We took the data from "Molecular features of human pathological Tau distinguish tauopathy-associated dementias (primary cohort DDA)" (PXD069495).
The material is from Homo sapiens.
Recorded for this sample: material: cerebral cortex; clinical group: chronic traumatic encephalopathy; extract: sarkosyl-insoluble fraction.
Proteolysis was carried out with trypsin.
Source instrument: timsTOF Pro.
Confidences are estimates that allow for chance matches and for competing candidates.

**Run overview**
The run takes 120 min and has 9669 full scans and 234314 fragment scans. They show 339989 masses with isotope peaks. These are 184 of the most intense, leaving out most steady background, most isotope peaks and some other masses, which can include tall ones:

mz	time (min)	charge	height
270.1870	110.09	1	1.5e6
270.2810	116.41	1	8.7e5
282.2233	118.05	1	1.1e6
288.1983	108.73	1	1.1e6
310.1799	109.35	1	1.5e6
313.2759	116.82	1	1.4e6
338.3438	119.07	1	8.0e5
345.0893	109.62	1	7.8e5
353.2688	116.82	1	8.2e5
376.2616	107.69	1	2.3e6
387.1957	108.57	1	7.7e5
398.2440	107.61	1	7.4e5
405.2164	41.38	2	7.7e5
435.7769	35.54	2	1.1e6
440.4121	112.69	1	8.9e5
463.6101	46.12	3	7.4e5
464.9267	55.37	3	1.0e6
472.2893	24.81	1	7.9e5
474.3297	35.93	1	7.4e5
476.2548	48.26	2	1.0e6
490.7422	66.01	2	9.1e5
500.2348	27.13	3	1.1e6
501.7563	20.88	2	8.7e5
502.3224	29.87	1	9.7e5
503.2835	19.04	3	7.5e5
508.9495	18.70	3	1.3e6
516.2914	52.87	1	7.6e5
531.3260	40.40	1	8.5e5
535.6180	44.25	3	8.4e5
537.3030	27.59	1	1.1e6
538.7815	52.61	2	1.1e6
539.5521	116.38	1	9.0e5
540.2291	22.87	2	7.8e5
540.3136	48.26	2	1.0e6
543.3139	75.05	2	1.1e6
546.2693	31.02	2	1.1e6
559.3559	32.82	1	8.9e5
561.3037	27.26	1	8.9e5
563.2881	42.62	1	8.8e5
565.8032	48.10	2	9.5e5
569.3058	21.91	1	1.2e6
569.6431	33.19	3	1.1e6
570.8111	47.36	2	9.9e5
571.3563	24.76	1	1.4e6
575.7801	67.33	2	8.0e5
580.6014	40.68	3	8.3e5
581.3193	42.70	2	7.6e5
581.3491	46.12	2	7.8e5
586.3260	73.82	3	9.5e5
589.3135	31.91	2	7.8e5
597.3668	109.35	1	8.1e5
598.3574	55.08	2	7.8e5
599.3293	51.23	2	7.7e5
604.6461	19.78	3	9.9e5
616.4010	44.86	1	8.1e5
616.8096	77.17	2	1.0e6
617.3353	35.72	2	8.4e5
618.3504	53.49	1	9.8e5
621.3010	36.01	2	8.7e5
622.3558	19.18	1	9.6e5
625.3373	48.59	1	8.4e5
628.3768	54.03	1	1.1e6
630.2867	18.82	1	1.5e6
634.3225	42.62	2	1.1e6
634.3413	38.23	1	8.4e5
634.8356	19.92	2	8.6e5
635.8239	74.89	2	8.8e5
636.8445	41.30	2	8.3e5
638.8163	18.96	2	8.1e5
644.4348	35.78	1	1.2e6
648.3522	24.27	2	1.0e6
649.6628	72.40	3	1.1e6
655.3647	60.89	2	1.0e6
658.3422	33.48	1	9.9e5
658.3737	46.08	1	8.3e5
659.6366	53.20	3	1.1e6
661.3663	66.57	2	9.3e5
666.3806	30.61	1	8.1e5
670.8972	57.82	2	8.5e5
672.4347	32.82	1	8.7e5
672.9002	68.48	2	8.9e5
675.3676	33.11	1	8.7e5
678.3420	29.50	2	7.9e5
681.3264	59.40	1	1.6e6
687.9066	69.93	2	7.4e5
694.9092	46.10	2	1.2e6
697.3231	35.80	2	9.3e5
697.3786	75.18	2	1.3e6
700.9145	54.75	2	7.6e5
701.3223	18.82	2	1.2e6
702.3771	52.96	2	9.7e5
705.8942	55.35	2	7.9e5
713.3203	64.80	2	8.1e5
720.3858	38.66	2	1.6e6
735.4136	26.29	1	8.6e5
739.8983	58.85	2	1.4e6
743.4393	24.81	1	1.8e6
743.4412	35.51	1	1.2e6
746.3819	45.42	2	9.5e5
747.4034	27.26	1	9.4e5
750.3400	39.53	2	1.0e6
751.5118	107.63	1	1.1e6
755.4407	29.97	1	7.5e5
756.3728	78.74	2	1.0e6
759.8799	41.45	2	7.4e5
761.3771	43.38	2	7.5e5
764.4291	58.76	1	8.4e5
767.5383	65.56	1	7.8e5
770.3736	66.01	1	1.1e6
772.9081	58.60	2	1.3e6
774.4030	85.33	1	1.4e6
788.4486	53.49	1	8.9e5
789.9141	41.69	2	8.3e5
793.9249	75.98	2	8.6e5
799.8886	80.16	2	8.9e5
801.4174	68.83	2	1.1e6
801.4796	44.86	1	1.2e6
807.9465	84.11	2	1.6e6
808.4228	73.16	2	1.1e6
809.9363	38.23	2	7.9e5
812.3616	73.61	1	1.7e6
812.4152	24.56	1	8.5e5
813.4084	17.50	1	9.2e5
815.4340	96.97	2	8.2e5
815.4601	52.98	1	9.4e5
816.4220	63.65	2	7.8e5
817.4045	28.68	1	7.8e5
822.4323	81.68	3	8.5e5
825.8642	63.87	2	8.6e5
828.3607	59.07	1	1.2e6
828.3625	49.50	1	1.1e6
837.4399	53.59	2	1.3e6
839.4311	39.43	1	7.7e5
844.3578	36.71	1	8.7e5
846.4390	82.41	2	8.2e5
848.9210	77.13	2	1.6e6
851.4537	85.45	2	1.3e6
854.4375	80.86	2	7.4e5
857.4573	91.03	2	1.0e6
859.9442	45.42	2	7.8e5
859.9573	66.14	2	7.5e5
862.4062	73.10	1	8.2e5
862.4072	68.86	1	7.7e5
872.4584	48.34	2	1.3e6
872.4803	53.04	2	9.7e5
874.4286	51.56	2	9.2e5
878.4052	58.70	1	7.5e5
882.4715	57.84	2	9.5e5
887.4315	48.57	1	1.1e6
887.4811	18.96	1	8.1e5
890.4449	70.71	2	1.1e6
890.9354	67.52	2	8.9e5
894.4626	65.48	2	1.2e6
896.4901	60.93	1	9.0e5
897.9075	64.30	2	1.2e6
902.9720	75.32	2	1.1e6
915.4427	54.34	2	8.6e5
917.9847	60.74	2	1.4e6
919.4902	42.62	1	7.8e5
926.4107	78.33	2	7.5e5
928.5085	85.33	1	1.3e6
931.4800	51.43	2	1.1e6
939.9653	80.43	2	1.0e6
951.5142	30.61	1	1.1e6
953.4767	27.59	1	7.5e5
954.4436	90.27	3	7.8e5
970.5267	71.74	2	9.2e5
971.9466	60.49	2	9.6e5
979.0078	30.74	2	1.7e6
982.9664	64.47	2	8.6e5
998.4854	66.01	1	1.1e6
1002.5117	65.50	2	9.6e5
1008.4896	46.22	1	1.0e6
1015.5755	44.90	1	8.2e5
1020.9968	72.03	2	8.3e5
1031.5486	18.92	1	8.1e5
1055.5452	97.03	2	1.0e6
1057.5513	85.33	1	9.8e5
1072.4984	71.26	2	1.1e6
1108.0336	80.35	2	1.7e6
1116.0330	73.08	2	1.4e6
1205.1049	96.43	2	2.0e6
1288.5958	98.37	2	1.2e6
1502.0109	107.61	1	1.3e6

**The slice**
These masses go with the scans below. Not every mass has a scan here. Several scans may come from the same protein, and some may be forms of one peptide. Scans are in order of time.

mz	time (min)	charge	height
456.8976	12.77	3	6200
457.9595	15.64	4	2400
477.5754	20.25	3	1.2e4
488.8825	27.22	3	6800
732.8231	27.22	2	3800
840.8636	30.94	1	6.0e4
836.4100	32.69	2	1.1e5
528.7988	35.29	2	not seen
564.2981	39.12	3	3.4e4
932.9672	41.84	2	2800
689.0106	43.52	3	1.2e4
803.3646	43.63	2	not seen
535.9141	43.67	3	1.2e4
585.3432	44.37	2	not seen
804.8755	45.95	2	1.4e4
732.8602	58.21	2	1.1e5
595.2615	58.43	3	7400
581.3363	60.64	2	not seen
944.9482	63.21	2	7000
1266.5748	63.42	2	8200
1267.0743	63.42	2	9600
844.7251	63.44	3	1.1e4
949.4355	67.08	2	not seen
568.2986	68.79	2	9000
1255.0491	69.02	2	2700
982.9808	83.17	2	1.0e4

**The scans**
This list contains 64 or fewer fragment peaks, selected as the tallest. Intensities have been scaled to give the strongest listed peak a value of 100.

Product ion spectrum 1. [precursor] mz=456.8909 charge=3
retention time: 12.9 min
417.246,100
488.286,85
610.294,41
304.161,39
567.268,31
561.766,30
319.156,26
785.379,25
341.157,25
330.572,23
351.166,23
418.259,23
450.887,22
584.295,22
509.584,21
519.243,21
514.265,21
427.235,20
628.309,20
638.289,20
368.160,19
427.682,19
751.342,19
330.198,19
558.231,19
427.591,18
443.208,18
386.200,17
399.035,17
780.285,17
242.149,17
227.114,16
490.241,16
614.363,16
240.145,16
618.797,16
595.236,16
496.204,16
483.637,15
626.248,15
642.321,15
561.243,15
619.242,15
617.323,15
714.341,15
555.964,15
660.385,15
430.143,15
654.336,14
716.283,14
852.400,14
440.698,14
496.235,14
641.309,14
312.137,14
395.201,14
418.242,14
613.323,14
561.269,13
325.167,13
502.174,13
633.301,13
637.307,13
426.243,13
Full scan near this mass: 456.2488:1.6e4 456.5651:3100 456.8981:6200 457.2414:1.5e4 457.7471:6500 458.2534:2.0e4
Best match: NSRPEAN(-17.03)EALER, probability 55%; else N(-17.03)SRPEANEALER, probability 15%
Same sequence; the site is what is uncertain.
Protein: Chloride intracellular channel protein 4 (CLIC4, Q9Y696), if the peptide is right
Fragment matches (first sequence):
ion	m/z
y2	304.16
b6-H2O 2+	319.16
b3-NH3	341.16
b7-NH3 2+	368.16
y3	417.25
parent-H2O 3+	450.89
y4	488.29
y10 2+	584.30
internal PEAN(-17.03)EA	595.24
y5	617.32
y11-H2O 2+	618.80
b6-H2O	637.31
b6-NH3	638.29
y6	714.34
y7	785.38

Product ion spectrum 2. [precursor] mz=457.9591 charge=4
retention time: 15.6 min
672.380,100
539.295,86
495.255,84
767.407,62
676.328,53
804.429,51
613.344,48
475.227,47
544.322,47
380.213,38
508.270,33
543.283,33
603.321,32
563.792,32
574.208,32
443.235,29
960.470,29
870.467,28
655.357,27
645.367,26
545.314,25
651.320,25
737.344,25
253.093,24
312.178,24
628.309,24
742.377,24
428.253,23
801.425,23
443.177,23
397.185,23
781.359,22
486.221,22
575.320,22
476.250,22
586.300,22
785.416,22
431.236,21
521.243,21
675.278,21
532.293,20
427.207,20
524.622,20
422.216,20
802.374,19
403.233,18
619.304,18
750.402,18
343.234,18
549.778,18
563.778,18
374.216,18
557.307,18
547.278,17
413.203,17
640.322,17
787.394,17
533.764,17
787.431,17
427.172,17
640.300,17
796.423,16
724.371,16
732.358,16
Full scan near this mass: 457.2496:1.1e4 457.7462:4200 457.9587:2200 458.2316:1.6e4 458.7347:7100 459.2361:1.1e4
Best match: HMSSMEHTEEGLRER, probability 90%
Protein: BCAS3 microtubule associated cell migration factor (BCAS3, Q9H6U6)
Fragment matches:
ion	m/z
y6 2+	380.21
b4	443.18
y3-NH3	443.24
y8 2+	495.26
y9 2+	563.78
b5	574.21
y5-NH3	613.34
y10-H2O 2+	619.30
y10 2+	628.31
y12 2+	737.34
y6-NH3	742.38

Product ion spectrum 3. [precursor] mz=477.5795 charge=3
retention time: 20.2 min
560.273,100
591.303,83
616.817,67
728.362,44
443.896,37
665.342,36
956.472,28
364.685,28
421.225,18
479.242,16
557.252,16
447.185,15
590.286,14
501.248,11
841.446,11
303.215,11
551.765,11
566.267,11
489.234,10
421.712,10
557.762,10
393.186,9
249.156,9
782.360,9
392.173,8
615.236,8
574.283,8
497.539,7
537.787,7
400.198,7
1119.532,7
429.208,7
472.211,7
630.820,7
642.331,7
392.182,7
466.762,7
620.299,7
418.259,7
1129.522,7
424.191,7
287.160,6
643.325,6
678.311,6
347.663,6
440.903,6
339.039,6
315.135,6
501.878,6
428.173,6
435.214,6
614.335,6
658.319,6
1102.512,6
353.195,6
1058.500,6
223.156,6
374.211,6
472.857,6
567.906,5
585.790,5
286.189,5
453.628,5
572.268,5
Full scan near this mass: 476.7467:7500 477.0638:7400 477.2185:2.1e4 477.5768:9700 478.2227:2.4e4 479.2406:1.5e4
Best match: TPIYDLHC(+71.04)NKR, probability 99%
Protein: BCAS3 microtubule associated cell migration factor (BCAS3, Q9H6U6)
Fragment matches:
ion	m/z
y2-NH3	286.19
y2	303.22
y5 2+	364.69
internal PIY	374.21
internal IYD	392.18
y6 2+	421.23
y10 3+	443.90
internal PIYD	489.23
y8-NH3 2+	551.77
y8 2+	560.27
b5-H2O	572.27
y4-NH3	574.28
b5	590.29
y4	591.30
y9 2+	616.82
b10-NH3 2+	620.30
y10 2+	665.34
y5	728.36
y6	841.45
y7	956.47
y8-NH3	1102.51
y8	1119.53

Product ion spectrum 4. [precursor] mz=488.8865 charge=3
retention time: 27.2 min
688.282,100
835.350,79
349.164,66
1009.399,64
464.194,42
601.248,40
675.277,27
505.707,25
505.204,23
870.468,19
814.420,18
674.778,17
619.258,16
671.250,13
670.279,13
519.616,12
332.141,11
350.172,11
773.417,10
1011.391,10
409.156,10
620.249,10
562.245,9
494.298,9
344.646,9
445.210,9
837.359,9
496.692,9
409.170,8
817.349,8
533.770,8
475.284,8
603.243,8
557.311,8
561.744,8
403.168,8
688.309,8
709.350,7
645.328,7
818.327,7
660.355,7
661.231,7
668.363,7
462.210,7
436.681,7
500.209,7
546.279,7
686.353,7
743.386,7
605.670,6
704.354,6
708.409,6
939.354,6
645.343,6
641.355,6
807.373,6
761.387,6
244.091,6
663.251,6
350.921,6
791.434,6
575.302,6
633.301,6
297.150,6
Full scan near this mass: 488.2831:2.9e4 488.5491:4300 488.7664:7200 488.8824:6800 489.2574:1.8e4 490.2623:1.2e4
Best match: VQDIC(+71.04)FSHDC(+71.04)R, probability 99%
Protein: BCAS3 microtubule associated cell migration factor (BCAS3, Q9H6U6)
Fragment matches:
ion	m/z
internal QD	244.09
y2-NH3	332.14
y5 2+	344.65
y2	349.16
internal C(+71.04)FS	409.16
y6-H2O 2+	409.17
y3	464.19
y7-NH3 2+	496.69
y7 2+	505.20
y7 2+ iso1	505.71
y8 2+	561.74
y8 2+ iso1	562.25
y4	601.25
y9 2+	619.26
y5-H2O	670.28
y5-NH3	671.25
y10-NH3 2+	674.78
y10-NH3 2+ iso1	675.28
y5	688.28
y6-H2O	817.35
y6-NH3	818.33
y6	835.35
y7	1009.40

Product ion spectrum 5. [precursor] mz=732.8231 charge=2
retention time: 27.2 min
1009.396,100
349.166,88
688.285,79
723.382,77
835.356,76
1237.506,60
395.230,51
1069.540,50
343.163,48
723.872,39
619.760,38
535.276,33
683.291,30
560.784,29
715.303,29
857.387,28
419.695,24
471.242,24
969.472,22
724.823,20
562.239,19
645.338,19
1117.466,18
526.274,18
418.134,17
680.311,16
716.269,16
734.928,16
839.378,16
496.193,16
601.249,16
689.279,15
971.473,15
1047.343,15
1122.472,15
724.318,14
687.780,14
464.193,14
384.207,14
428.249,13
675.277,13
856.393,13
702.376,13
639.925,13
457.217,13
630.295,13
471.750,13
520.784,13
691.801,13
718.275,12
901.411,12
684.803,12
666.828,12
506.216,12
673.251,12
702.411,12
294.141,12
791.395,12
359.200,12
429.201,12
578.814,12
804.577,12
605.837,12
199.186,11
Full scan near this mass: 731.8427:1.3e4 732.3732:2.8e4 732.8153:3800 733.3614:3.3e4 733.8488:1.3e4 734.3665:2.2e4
Same neutral mass as scan 4, at another charge and at about the same time. Recurring here: that scan's y2, y3, y4, y5, y6 and y7.
Best match: VQDIC(+71.04)FSHDC(+71.04)R, probability 99%
Protein: BCAS3 microtubule associated cell migration factor (BCAS3, Q9H6U6)
Fragment matches:
ion	m/z
b3	343.16
y2	349.17
y3	464.19
y7-H2O 2+	496.19
y4	601.25
b5	630.30
y10 2+	683.29
y5	688.29
parent-NH3 2+	724.32
parent-NH3 2+ iso1	724.82
y6	835.36
y7	1009.40
y8	1122.47
y9	1237.51

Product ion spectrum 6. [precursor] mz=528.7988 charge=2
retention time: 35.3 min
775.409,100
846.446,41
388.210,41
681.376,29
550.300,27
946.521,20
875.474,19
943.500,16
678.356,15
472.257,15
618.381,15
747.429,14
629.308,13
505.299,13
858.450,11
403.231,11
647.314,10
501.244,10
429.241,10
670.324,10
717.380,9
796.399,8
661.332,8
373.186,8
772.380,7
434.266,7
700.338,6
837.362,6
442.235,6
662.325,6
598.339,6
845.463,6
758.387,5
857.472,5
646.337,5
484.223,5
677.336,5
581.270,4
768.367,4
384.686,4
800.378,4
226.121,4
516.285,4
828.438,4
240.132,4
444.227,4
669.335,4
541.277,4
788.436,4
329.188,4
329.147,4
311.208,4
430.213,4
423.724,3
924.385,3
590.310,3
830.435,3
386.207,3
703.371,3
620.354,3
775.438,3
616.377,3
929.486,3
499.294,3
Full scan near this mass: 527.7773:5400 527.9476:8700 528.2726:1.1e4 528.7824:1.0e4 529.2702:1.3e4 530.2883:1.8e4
Best match: LPAPQFGAQK, probability 99%
Protein: BCAS3 microtubule associated cell migration factor (BCAS3, Q9H6U6)
Fragment matches:
ion	m/z
internal PQ	226.12
internal PQF	373.19
y4-NH3	386.21
y7 2+	388.21
y4	403.23
y8 2+	423.72
internal APQF	444.23
y9 2+	472.26
internal PQFGA	501.24
internal PAPQF	541.28
y5	550.30
internal PQFGAQ	629.31
y6-NH3	661.33
y6	678.36
y7-NH3	758.39
y7	775.41
y8	846.45
y9	943.50

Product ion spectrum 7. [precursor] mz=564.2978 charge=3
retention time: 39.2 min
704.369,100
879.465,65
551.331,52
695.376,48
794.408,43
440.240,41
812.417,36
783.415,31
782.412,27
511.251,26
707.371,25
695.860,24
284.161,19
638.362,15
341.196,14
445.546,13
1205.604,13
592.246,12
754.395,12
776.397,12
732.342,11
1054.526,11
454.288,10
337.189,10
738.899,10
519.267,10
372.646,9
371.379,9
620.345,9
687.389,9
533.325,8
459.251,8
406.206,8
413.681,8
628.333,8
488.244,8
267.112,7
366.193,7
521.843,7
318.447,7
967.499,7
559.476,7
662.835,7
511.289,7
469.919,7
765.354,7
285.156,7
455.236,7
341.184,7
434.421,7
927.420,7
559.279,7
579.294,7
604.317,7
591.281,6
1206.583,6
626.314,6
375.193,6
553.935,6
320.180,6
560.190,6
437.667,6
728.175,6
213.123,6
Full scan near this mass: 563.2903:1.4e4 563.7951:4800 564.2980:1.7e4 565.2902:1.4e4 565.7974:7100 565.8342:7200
Best match: SPVPGLSSSPSGSPLHGK, probability 90%
Protein: BCAS3 microtubule associated cell migration factor (BCAS3, Q9H6U6)
Fragment matches:
ion	m/z
b3	284.16
y3	341.20
y9 2+	440.24
y5	551.33
b7-H2O	620.35
b7	638.36
y7	695.38
y15-NH3 2+	695.86
y15 2+	704.37
b8-H2O	707.37
y8	782.41
b9-H2O	794.41
b9	812.42
y9	879.47

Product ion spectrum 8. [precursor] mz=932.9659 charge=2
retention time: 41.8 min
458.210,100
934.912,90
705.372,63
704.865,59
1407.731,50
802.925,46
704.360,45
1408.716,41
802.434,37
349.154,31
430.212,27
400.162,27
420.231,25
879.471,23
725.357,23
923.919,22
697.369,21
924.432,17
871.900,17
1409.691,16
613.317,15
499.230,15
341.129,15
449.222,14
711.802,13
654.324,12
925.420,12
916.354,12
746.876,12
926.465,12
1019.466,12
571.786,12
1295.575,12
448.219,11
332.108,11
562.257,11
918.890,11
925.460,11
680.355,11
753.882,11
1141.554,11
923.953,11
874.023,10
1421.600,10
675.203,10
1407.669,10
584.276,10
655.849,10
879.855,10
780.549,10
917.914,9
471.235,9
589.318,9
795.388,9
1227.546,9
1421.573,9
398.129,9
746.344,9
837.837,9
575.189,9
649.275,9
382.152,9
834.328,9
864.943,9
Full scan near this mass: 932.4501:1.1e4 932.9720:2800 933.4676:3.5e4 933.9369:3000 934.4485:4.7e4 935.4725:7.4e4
Compared with scan 7, this peptide measures about 174.05 Da heavier. Shared peaks include that scan's y9 and y15 2+. Moved by the same mass: that scan's b3 to 458.21 (b4 here).
Best match: C(+71.04)SPVPGLSSSPSGSPLHGK, probability 90%
Protein: BCAS3 microtubule associated cell migration factor (BCAS3, Q9H6U6)
Fragment matches:
ion	m/z
b3-H2O	341.13
a4	430.21
b4	458.21
y14 2+	655.85
a7	697.37
y15 2+	704.36
y15 2+ iso1	704.87
y15 2+ iso2	705.37
b7	725.36
y17 2+	802.43
y9	879.47
parent-H2O 2+	923.95
b13	1227.55
y15	1407.73

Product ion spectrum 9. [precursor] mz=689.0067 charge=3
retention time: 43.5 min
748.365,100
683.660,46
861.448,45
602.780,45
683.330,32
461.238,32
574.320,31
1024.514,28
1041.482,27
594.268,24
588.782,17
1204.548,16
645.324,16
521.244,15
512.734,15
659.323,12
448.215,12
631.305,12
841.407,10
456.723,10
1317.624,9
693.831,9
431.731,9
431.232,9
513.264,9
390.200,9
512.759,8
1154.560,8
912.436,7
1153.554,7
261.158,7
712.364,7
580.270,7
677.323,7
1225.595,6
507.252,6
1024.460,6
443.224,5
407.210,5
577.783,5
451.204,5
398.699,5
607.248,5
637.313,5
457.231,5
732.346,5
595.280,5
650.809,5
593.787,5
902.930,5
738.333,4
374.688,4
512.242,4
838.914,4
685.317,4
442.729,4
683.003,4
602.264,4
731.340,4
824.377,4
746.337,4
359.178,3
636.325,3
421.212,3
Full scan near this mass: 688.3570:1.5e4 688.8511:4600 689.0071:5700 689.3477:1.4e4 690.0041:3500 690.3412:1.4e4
Best match: no peptide assigned

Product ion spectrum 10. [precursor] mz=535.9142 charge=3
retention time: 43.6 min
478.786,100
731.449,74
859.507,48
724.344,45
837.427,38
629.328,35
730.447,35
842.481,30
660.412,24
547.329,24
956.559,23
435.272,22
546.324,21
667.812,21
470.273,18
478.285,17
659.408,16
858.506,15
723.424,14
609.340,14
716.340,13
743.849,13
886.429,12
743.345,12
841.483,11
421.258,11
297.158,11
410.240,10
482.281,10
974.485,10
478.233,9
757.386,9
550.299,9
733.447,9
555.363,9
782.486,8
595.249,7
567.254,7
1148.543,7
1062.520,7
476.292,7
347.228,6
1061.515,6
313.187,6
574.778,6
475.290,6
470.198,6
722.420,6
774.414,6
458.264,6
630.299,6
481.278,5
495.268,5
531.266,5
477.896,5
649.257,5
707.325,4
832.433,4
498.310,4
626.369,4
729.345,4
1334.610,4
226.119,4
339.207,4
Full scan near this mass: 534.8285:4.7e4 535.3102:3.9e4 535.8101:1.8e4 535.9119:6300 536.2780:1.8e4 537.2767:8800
Best match: C(+71.04)PGESSHIC(+71.04)DFIR, probability 99%
Protein: Palmitoyl-protein thioesterase 1 (PPT1, P50897)
Fragment matches:
ion	m/z
y3	435.27
y12 3+	477.90
y8 2+	531.27
y4	550.30
y9 2+	574.78
internal PGESSH	595.25
y10-H2O 2+	630.30
y11 2+	667.81
y5-NH3	707.33
y12 2+	716.34
y5	724.34
y6	837.43
y7	974.49
y8	1061.52
y8 iso1	1062.52
y9	1148.54
y11	1334.61
Probable co-eluting peptide: IPQAIAQLSK (2+, m/z 534.83): y3 347.23, b4 410.24, y4 475.29, y5 546.32, y6 659.41, b7 722.42, y7 730.45, y8 858.51

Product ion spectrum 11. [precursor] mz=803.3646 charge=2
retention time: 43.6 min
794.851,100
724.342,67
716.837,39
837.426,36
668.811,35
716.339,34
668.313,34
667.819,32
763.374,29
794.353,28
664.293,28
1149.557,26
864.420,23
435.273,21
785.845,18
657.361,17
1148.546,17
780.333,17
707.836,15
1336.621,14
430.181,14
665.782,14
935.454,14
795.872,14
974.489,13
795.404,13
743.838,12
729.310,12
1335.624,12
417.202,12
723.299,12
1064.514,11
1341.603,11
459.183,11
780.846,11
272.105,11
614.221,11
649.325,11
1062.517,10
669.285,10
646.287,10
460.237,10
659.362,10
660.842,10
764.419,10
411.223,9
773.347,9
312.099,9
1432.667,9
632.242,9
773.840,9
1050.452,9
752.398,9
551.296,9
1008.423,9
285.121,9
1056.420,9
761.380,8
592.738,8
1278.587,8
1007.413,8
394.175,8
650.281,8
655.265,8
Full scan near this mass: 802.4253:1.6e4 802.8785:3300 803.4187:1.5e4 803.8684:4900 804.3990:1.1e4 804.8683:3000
Same neutral mass as scan 10, in a different charge state and at about the same time. The peaks in common include scan 10's y3, y5, y6, y7, y9, y11 2+ and y12 2+.
Best match: C(+71.04)PGESSHIC(+71.04)DFIR, probability 99%
Protein: Palmitoyl-protein thioesterase 1 (PPT1, P50897)
Fragment matches:
ion	m/z
b2	272.11
y3	435.27
b6-H2O	614.22
b6	632.24
y11 2+	667.82
y12-NH3 2+	707.84
y12 2+	716.34
y12 2+ iso1	716.84
y5	724.34
parent-H2O 2+	794.35
parent-NH3 2+	794.85
y6	837.43
y7	974.49
b9	1056.42
y9	1148.55

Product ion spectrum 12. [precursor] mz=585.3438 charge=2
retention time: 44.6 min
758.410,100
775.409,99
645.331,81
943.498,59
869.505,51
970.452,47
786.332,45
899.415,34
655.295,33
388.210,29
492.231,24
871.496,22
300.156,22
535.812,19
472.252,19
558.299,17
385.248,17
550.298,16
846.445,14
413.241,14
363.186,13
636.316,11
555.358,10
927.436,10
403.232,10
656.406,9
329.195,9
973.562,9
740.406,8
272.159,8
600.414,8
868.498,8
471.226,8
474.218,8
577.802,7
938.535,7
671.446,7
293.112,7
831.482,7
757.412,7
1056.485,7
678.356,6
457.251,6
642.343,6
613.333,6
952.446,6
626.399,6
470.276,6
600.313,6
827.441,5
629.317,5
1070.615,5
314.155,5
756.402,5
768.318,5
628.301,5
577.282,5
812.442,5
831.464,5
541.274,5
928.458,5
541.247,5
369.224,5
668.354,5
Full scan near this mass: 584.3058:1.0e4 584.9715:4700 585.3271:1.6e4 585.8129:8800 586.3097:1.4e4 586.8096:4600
Relative to scan 6, the neutral mass is about 113.09 Da heavier. Shared peaks include that scan's y4, y5, y6, y7, y7 2+, y8, y9 and y9 2+.
Best match: ILPAPQFGAQK, probability 95%
Protein: BCAS3 microtubule associated cell migration factor (BCAS3, Q9H6U6)
Fragment matches:
ion	m/z
y7 2+	388.21
y4	403.23
y9 2+	472.25
internal PAPQF	541.27
y5	550.30
y6	678.36
y7	775.41
y8	846.45
y9	943.50

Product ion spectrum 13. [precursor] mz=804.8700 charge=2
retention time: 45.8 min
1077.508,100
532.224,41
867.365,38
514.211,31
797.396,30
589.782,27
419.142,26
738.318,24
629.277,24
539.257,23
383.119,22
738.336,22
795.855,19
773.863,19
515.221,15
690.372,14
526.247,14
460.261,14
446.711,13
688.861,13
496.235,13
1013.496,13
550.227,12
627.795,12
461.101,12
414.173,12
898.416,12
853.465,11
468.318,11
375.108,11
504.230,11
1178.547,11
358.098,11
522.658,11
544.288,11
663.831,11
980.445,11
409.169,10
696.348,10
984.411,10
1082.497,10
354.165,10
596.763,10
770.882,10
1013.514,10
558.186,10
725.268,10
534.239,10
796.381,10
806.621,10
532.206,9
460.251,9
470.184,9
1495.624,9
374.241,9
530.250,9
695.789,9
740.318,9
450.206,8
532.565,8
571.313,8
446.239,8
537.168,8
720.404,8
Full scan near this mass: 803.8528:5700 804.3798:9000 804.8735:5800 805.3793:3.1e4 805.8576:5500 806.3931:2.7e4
Best match: ISDDTPLEMM(+15.99)TSPR, probability 60%; else ISDDTPLEM(+15.99)MTSPR, probability 35%
Same sequence; the site is what is uncertain.
Protein: BCAS3 microtubule associated cell migration factor (BCAS3, Q9H6U6)
Fragment matches (first sequence):
ion	m/z
internal SDDT	419.14
y4	460.25
a5	504.23
b5-H2O	514.21
y9-H2O 2+	530.25
b5	532.22
y9 2+	539.26
y10 2+	589.78
b6	629.28
y6	738.34
parent-H2O 2+	795.86
y7	867.37
y8	980.45
y9	1077.51
y10	1178.55
y13	1495.62

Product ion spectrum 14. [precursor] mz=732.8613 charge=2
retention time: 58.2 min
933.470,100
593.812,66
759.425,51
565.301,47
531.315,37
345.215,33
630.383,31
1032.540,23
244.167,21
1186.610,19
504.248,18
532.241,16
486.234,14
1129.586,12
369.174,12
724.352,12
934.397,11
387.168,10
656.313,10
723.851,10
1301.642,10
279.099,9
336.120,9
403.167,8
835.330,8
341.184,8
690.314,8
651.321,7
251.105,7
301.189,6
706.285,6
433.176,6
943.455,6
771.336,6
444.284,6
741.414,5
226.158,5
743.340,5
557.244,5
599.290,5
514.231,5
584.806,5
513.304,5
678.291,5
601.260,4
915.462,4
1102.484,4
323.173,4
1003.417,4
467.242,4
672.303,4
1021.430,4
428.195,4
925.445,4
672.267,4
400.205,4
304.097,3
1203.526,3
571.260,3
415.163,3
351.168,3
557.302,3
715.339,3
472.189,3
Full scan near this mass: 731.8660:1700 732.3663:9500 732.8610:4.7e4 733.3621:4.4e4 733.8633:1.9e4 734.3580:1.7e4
Best match: no confident match

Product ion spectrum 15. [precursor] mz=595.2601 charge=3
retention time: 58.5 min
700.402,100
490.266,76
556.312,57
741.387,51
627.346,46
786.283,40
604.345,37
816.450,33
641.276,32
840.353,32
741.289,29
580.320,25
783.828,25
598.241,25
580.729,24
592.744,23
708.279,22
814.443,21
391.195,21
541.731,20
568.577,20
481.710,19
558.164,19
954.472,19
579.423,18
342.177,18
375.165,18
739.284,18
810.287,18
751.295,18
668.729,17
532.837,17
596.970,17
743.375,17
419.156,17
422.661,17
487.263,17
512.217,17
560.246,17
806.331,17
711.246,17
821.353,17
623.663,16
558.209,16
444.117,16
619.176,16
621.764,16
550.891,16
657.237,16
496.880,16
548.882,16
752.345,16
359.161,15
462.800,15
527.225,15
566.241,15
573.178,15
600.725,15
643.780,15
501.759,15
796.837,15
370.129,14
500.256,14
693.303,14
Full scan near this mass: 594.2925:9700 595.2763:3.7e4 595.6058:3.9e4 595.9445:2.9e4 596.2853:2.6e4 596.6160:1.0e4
Best match: none found

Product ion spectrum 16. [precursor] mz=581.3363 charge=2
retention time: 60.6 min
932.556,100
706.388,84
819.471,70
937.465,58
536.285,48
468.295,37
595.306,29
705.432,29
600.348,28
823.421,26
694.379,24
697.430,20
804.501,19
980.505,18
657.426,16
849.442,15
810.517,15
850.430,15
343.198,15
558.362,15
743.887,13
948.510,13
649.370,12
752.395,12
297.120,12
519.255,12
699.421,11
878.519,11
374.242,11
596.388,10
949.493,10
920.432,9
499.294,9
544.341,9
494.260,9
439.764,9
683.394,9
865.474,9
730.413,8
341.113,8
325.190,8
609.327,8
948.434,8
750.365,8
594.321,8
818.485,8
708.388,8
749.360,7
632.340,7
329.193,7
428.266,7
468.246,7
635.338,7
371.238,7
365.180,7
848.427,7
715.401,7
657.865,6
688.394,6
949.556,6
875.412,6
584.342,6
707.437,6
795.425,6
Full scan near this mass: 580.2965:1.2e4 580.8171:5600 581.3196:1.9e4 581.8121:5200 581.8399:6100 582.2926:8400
Best match: TQLLHHTRR, probability 95%
Protein: Coiled-coil domain-containing protein 166 (CCDC166, P0CW27)
Fragment matches:
ion	m/z
b3-H2O	325.19
b3	343.20
y5	706.39
y6	819.47
y7	932.56
Probable co-eluting peptide: AEDNFEDIITKPPVR (3+, m/z 581.97): y3 371.24, y4 468.30, y5 596.39, y7 810.52

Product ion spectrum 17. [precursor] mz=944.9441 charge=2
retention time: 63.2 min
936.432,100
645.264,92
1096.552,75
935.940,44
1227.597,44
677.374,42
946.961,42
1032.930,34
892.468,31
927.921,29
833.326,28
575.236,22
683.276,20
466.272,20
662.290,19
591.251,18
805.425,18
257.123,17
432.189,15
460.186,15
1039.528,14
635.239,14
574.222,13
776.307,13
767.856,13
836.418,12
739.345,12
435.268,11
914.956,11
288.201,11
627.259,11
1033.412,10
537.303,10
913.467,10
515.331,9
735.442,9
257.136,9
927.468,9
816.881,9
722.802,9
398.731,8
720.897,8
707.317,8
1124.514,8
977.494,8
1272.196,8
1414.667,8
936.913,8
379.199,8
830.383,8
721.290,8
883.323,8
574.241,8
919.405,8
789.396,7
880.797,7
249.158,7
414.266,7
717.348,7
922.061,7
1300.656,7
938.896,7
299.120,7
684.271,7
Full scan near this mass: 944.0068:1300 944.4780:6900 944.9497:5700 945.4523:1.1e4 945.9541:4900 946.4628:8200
Best match: QQGYNAMGFSQGGQFLR, probability 99%
Protein: Palmitoyl-protein thioesterase 1 (PPT1, P50897)
Fragment matches:
ion	m/z
b2	257.12
y2	288.20
y3	435.27
b4-NH3	460.19
b5-NH3	574.22
b5	591.25
b6-NH3	645.26
b6	662.29
y6	677.37
b7-NH3	776.31
y7	805.43
y15 2+	816.88
b8-NH3	833.33
y8	892.47
parent-H2O 2+	935.94
parent-NH3 2+	936.43
y9	1039.53
y10	1096.55
y11	1227.60

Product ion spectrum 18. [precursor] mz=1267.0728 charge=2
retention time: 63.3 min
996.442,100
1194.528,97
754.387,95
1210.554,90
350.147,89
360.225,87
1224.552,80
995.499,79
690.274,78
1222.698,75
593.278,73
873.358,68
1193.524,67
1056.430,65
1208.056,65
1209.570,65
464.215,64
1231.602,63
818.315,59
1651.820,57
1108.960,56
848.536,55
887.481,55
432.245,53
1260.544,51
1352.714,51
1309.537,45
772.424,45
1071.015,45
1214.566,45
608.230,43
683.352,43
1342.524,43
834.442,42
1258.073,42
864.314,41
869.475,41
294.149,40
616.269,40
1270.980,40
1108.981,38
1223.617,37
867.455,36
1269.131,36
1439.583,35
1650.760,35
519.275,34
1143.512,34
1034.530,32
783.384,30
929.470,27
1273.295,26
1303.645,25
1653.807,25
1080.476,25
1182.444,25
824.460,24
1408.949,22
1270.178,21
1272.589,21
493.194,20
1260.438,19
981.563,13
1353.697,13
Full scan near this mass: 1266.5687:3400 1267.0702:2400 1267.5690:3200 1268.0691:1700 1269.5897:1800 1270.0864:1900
Best match: no reliable match

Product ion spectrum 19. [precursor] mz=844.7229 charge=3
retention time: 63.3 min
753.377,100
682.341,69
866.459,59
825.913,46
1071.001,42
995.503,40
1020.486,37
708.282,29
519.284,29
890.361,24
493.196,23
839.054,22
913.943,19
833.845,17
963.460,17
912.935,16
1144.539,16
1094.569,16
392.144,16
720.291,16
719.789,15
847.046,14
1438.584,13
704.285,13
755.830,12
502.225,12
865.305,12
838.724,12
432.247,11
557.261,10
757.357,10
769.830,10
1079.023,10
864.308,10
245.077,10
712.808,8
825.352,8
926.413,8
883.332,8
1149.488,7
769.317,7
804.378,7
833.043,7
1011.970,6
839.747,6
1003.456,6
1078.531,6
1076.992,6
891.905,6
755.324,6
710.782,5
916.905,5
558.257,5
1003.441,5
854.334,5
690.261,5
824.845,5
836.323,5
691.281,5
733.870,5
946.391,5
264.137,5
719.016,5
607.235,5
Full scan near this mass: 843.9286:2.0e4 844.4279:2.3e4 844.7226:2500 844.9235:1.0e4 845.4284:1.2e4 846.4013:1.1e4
Best match: DEFTNTC(+71.04)PSDKEVEIAYSDVAK, probability 99%
Protein: Chloride intracellular channel protein 4 (CLIC4, Q9Y696)
Fragment matches:
ion	m/z
b2	245.08
b3	392.14
y4	432.25
b4	493.20
y5	519.28
b5	607.24
y6	682.34
b6-H2O	690.26
b6	708.28
b12-H2O 2+	710.78
b12 2+	719.79
b12 2+ iso1	720.29
y13 2+	733.87
y7	753.38
b13 2+	769.32
b14-H2O 2+	824.85
b14-H2O 2+ iso1	825.35
y15 2+	825.91
b14 2+	833.85
parent-H2O 3+	838.72
parent-NH3 3+	839.05
b7-H2O	864.31
b7-NH3	865.31
y8	866.46
y16 2+	912.94
b16-H2O 2+	916.91
y17 2+	963.46
y9	995.50
y18-NH3 2+	1011.97
y18 2+	1020.49
y19 2+	1071.00
y10	1094.57
y20 2+	1144.54
b20-NH3 2+	1149.49
b12	1438.58

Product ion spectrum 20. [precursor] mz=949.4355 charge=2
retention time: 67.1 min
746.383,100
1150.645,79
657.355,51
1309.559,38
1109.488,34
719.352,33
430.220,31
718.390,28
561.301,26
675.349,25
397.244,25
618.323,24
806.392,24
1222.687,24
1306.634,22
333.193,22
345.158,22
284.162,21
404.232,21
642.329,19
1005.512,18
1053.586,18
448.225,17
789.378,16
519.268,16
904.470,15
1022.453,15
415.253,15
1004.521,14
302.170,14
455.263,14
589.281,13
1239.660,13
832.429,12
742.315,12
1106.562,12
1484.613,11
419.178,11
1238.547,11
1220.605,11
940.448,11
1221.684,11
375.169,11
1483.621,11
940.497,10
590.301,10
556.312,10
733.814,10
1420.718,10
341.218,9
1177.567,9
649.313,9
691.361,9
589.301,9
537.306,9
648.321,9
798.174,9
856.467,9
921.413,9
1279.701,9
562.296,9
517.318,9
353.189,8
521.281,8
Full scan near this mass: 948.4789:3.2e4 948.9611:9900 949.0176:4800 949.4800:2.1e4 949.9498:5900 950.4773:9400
Best match: TISLC(+71.04)AESTDDC(+71.04)LAWK, probability 99%
Protein: Pleckstrin homology domain-containing family B member 2 (PLEKHB2, Q96CS7)
Fragment matches:
ion	m/z
b3-H2O	284.16
b3	302.17
y2	333.19
internal SLC(+71.04)	375.17
b4-H2O	397.24
y3	404.23
b4	415.25
y4	517.32
b5	589.30
b6-H2O	642.33
y5	691.36
y12-NH3 2+	733.81
y12 2+	742.32
b7	789.38
y6	806.39
y7	921.41
parent-H2O 2+	940.45
y8	1022.45
y9	1109.49
y10	1238.55
y11	1309.56
y12	1483.62
y12 iso1	1484.61

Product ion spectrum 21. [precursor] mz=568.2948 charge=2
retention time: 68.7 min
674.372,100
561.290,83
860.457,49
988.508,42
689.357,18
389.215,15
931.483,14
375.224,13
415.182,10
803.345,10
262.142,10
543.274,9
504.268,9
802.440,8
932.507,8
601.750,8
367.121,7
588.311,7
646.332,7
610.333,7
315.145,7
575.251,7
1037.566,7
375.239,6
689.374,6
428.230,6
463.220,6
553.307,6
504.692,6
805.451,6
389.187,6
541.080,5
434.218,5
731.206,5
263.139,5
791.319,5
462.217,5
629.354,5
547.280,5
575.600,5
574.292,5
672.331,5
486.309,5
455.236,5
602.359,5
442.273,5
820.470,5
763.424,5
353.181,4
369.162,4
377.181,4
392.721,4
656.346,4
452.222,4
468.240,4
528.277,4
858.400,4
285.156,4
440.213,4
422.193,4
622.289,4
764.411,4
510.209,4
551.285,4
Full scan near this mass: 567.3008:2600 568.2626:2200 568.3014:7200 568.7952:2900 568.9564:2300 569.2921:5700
Best match: FGAWLGELDK, probability 99%
Protein: Ras-associated and pleckstrin homology domains-containing protein 1 (RAPH1, Q70E73)
Fragment matches:
ion	m/z
y2	262.14
internal GAW	315.15
y3	375.22
internal GELD	415.18
internal GAWL	428.23
a4	434.22
b4	462.22
y4	504.27
y5-H2O	543.27
y5	561.29
y6	674.37
y7	860.46
y8	931.48
y9	988.51

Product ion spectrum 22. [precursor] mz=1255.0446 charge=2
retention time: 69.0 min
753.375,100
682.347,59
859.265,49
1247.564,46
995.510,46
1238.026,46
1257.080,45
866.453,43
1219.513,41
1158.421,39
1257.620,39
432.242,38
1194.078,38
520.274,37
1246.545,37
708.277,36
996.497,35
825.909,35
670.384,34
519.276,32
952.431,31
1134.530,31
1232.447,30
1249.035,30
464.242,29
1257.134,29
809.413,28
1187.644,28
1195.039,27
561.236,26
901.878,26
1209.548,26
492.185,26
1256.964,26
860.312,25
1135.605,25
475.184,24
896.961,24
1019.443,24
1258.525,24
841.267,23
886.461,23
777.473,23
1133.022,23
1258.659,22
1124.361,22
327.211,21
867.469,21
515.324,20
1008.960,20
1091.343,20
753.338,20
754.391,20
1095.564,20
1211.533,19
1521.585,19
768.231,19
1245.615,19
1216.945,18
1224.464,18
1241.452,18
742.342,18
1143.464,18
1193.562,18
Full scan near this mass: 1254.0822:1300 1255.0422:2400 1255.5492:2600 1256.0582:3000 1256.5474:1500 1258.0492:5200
Best match: DEFTNTC(+47.98)PSDKEVEIAYSDVAK, probability 40%
Protein: Chloride intracellular channel protein 4 (CLIC4, Q9Y696), if the peptide is right
Fragment matches:
ion	m/z
y4	432.24
b4-H2O	475.18
y5	519.28
y6	682.35
b6	708.28
y7	753.38
y15 2+	825.91
b7-H2O	841.27
b7	859.27
y8	866.45
y9	995.51
y18 2+	1008.96
y20 2+	1133.02
parent-NH3 2+	1246.55

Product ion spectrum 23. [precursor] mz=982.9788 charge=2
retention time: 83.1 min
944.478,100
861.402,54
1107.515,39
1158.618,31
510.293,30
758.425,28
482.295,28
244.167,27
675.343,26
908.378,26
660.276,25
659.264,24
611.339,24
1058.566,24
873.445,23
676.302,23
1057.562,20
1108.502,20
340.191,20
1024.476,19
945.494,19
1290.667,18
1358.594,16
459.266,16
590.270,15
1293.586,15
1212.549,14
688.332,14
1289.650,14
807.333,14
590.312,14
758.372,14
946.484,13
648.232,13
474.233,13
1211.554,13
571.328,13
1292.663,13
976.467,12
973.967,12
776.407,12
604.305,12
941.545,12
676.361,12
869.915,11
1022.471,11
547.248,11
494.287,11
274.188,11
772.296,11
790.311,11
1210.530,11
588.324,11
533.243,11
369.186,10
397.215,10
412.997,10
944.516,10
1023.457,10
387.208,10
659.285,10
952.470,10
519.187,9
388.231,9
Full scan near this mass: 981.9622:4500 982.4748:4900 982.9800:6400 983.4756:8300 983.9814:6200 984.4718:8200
Best match: FLDGNEMTLADC(+71.04)NLLPK, probability 99%
Protein: Chloride intracellular channel protein 4 (CLIC4, Q9Y696)
Fragment matches:
ion	m/z
y2	244.17
b5	547.25
b6-NH3	659.26
b6	676.30
y13-NH3 2+	758.37
y6	758.43
b7-NH3	790.31
b7	807.33
y7	873.45
b8	908.38
y8	944.48
parent-H2O 2+	973.97
y9	1057.56
y9 iso1	1058.57
y10	1158.62
y11	1289.65

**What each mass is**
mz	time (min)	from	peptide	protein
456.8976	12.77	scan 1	NSRPEAN(-17.03)EALER (uncertain)	CLIC4, if the peptide is right
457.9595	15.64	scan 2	HMSSMEHTEEGLRER	BCAS3
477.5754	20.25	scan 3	TPIYDLHC(+71.04)NKR	BCAS3
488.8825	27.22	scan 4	VQDIC(+71.04)FSHDC(+71.04)R	BCAS3
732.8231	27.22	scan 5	VQDIC(+71.04)FSHDC(+71.04)R	BCAS3
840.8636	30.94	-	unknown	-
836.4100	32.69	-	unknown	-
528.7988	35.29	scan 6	LPAPQFGAQK	BCAS3
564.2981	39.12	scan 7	SPVPGLSSSPSGSPLHGK	BCAS3
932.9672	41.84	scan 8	C(+71.04)SPVPGLSSSPSGSPLHGK	BCAS3
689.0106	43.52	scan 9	unknown	-
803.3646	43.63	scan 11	C(+71.04)PGESSHIC(+71.04)DFIR	PPT1
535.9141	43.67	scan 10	C(+71.04)PGESSHIC(+71.04)DFIR	PPT1
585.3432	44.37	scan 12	ILPAPQFGAQK	BCAS3
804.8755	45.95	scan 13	ISDDTPLEMM(+15.99)TSPR (site uncertain)	BCAS3
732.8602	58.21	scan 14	unknown	-
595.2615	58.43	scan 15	unknown	-
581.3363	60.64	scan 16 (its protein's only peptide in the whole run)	TQLLHHTRR	CCDC166 (rests on one peptide)
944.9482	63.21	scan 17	QQGYNAMGFSQGGQFLR	PPT1
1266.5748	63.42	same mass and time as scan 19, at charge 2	DEFTNTC(+71.04)PSDKEVEIAYSDVAK	CLIC4
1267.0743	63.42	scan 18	unknown	-
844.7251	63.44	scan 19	DEFTNTC(+71.04)PSDKEVEIAYSDVAK	CLIC4
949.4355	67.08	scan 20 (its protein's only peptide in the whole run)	TISLC(+71.04)AESTDDC(+71.04)LAWK	PLEKHB2 (rests on one peptide)
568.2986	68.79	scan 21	FGAWLGELDK	RAPH1
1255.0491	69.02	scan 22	DEFTNTC(+47.98)PSDKEVEIAYSDVAK (only a guess)	CLIC4, if the peptide is right
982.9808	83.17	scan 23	FLDGNEMTLADC(+71.04)NLLPK	CLIC4

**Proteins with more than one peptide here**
- Scans 2, 3, 4, 5, 6, 7, 8, 12 and 13: 8 peptides of BCAS3 microtubule associated cell migration factor (BCAS3, Q9H6U6). These scans cover residues 128-138, 185-195, 408-418, 479-497, 638-651 and 847-861 of its 928 residues.
- Scans 10, 11 and 17: 2 peptides of Palmitoyl-protein thioesterase 1 (PPT1, P50897). These scans cover residues 106-122 and 152-164 of its 306 residues.
- Scans 19 and 23: 2 peptides of Chloride intracellular channel protein 4 (CLIC4, Q9Y696). These scans cover residues 178-194 and 228-249 of its 253 residues. Scans 1 and 22 may belong here too.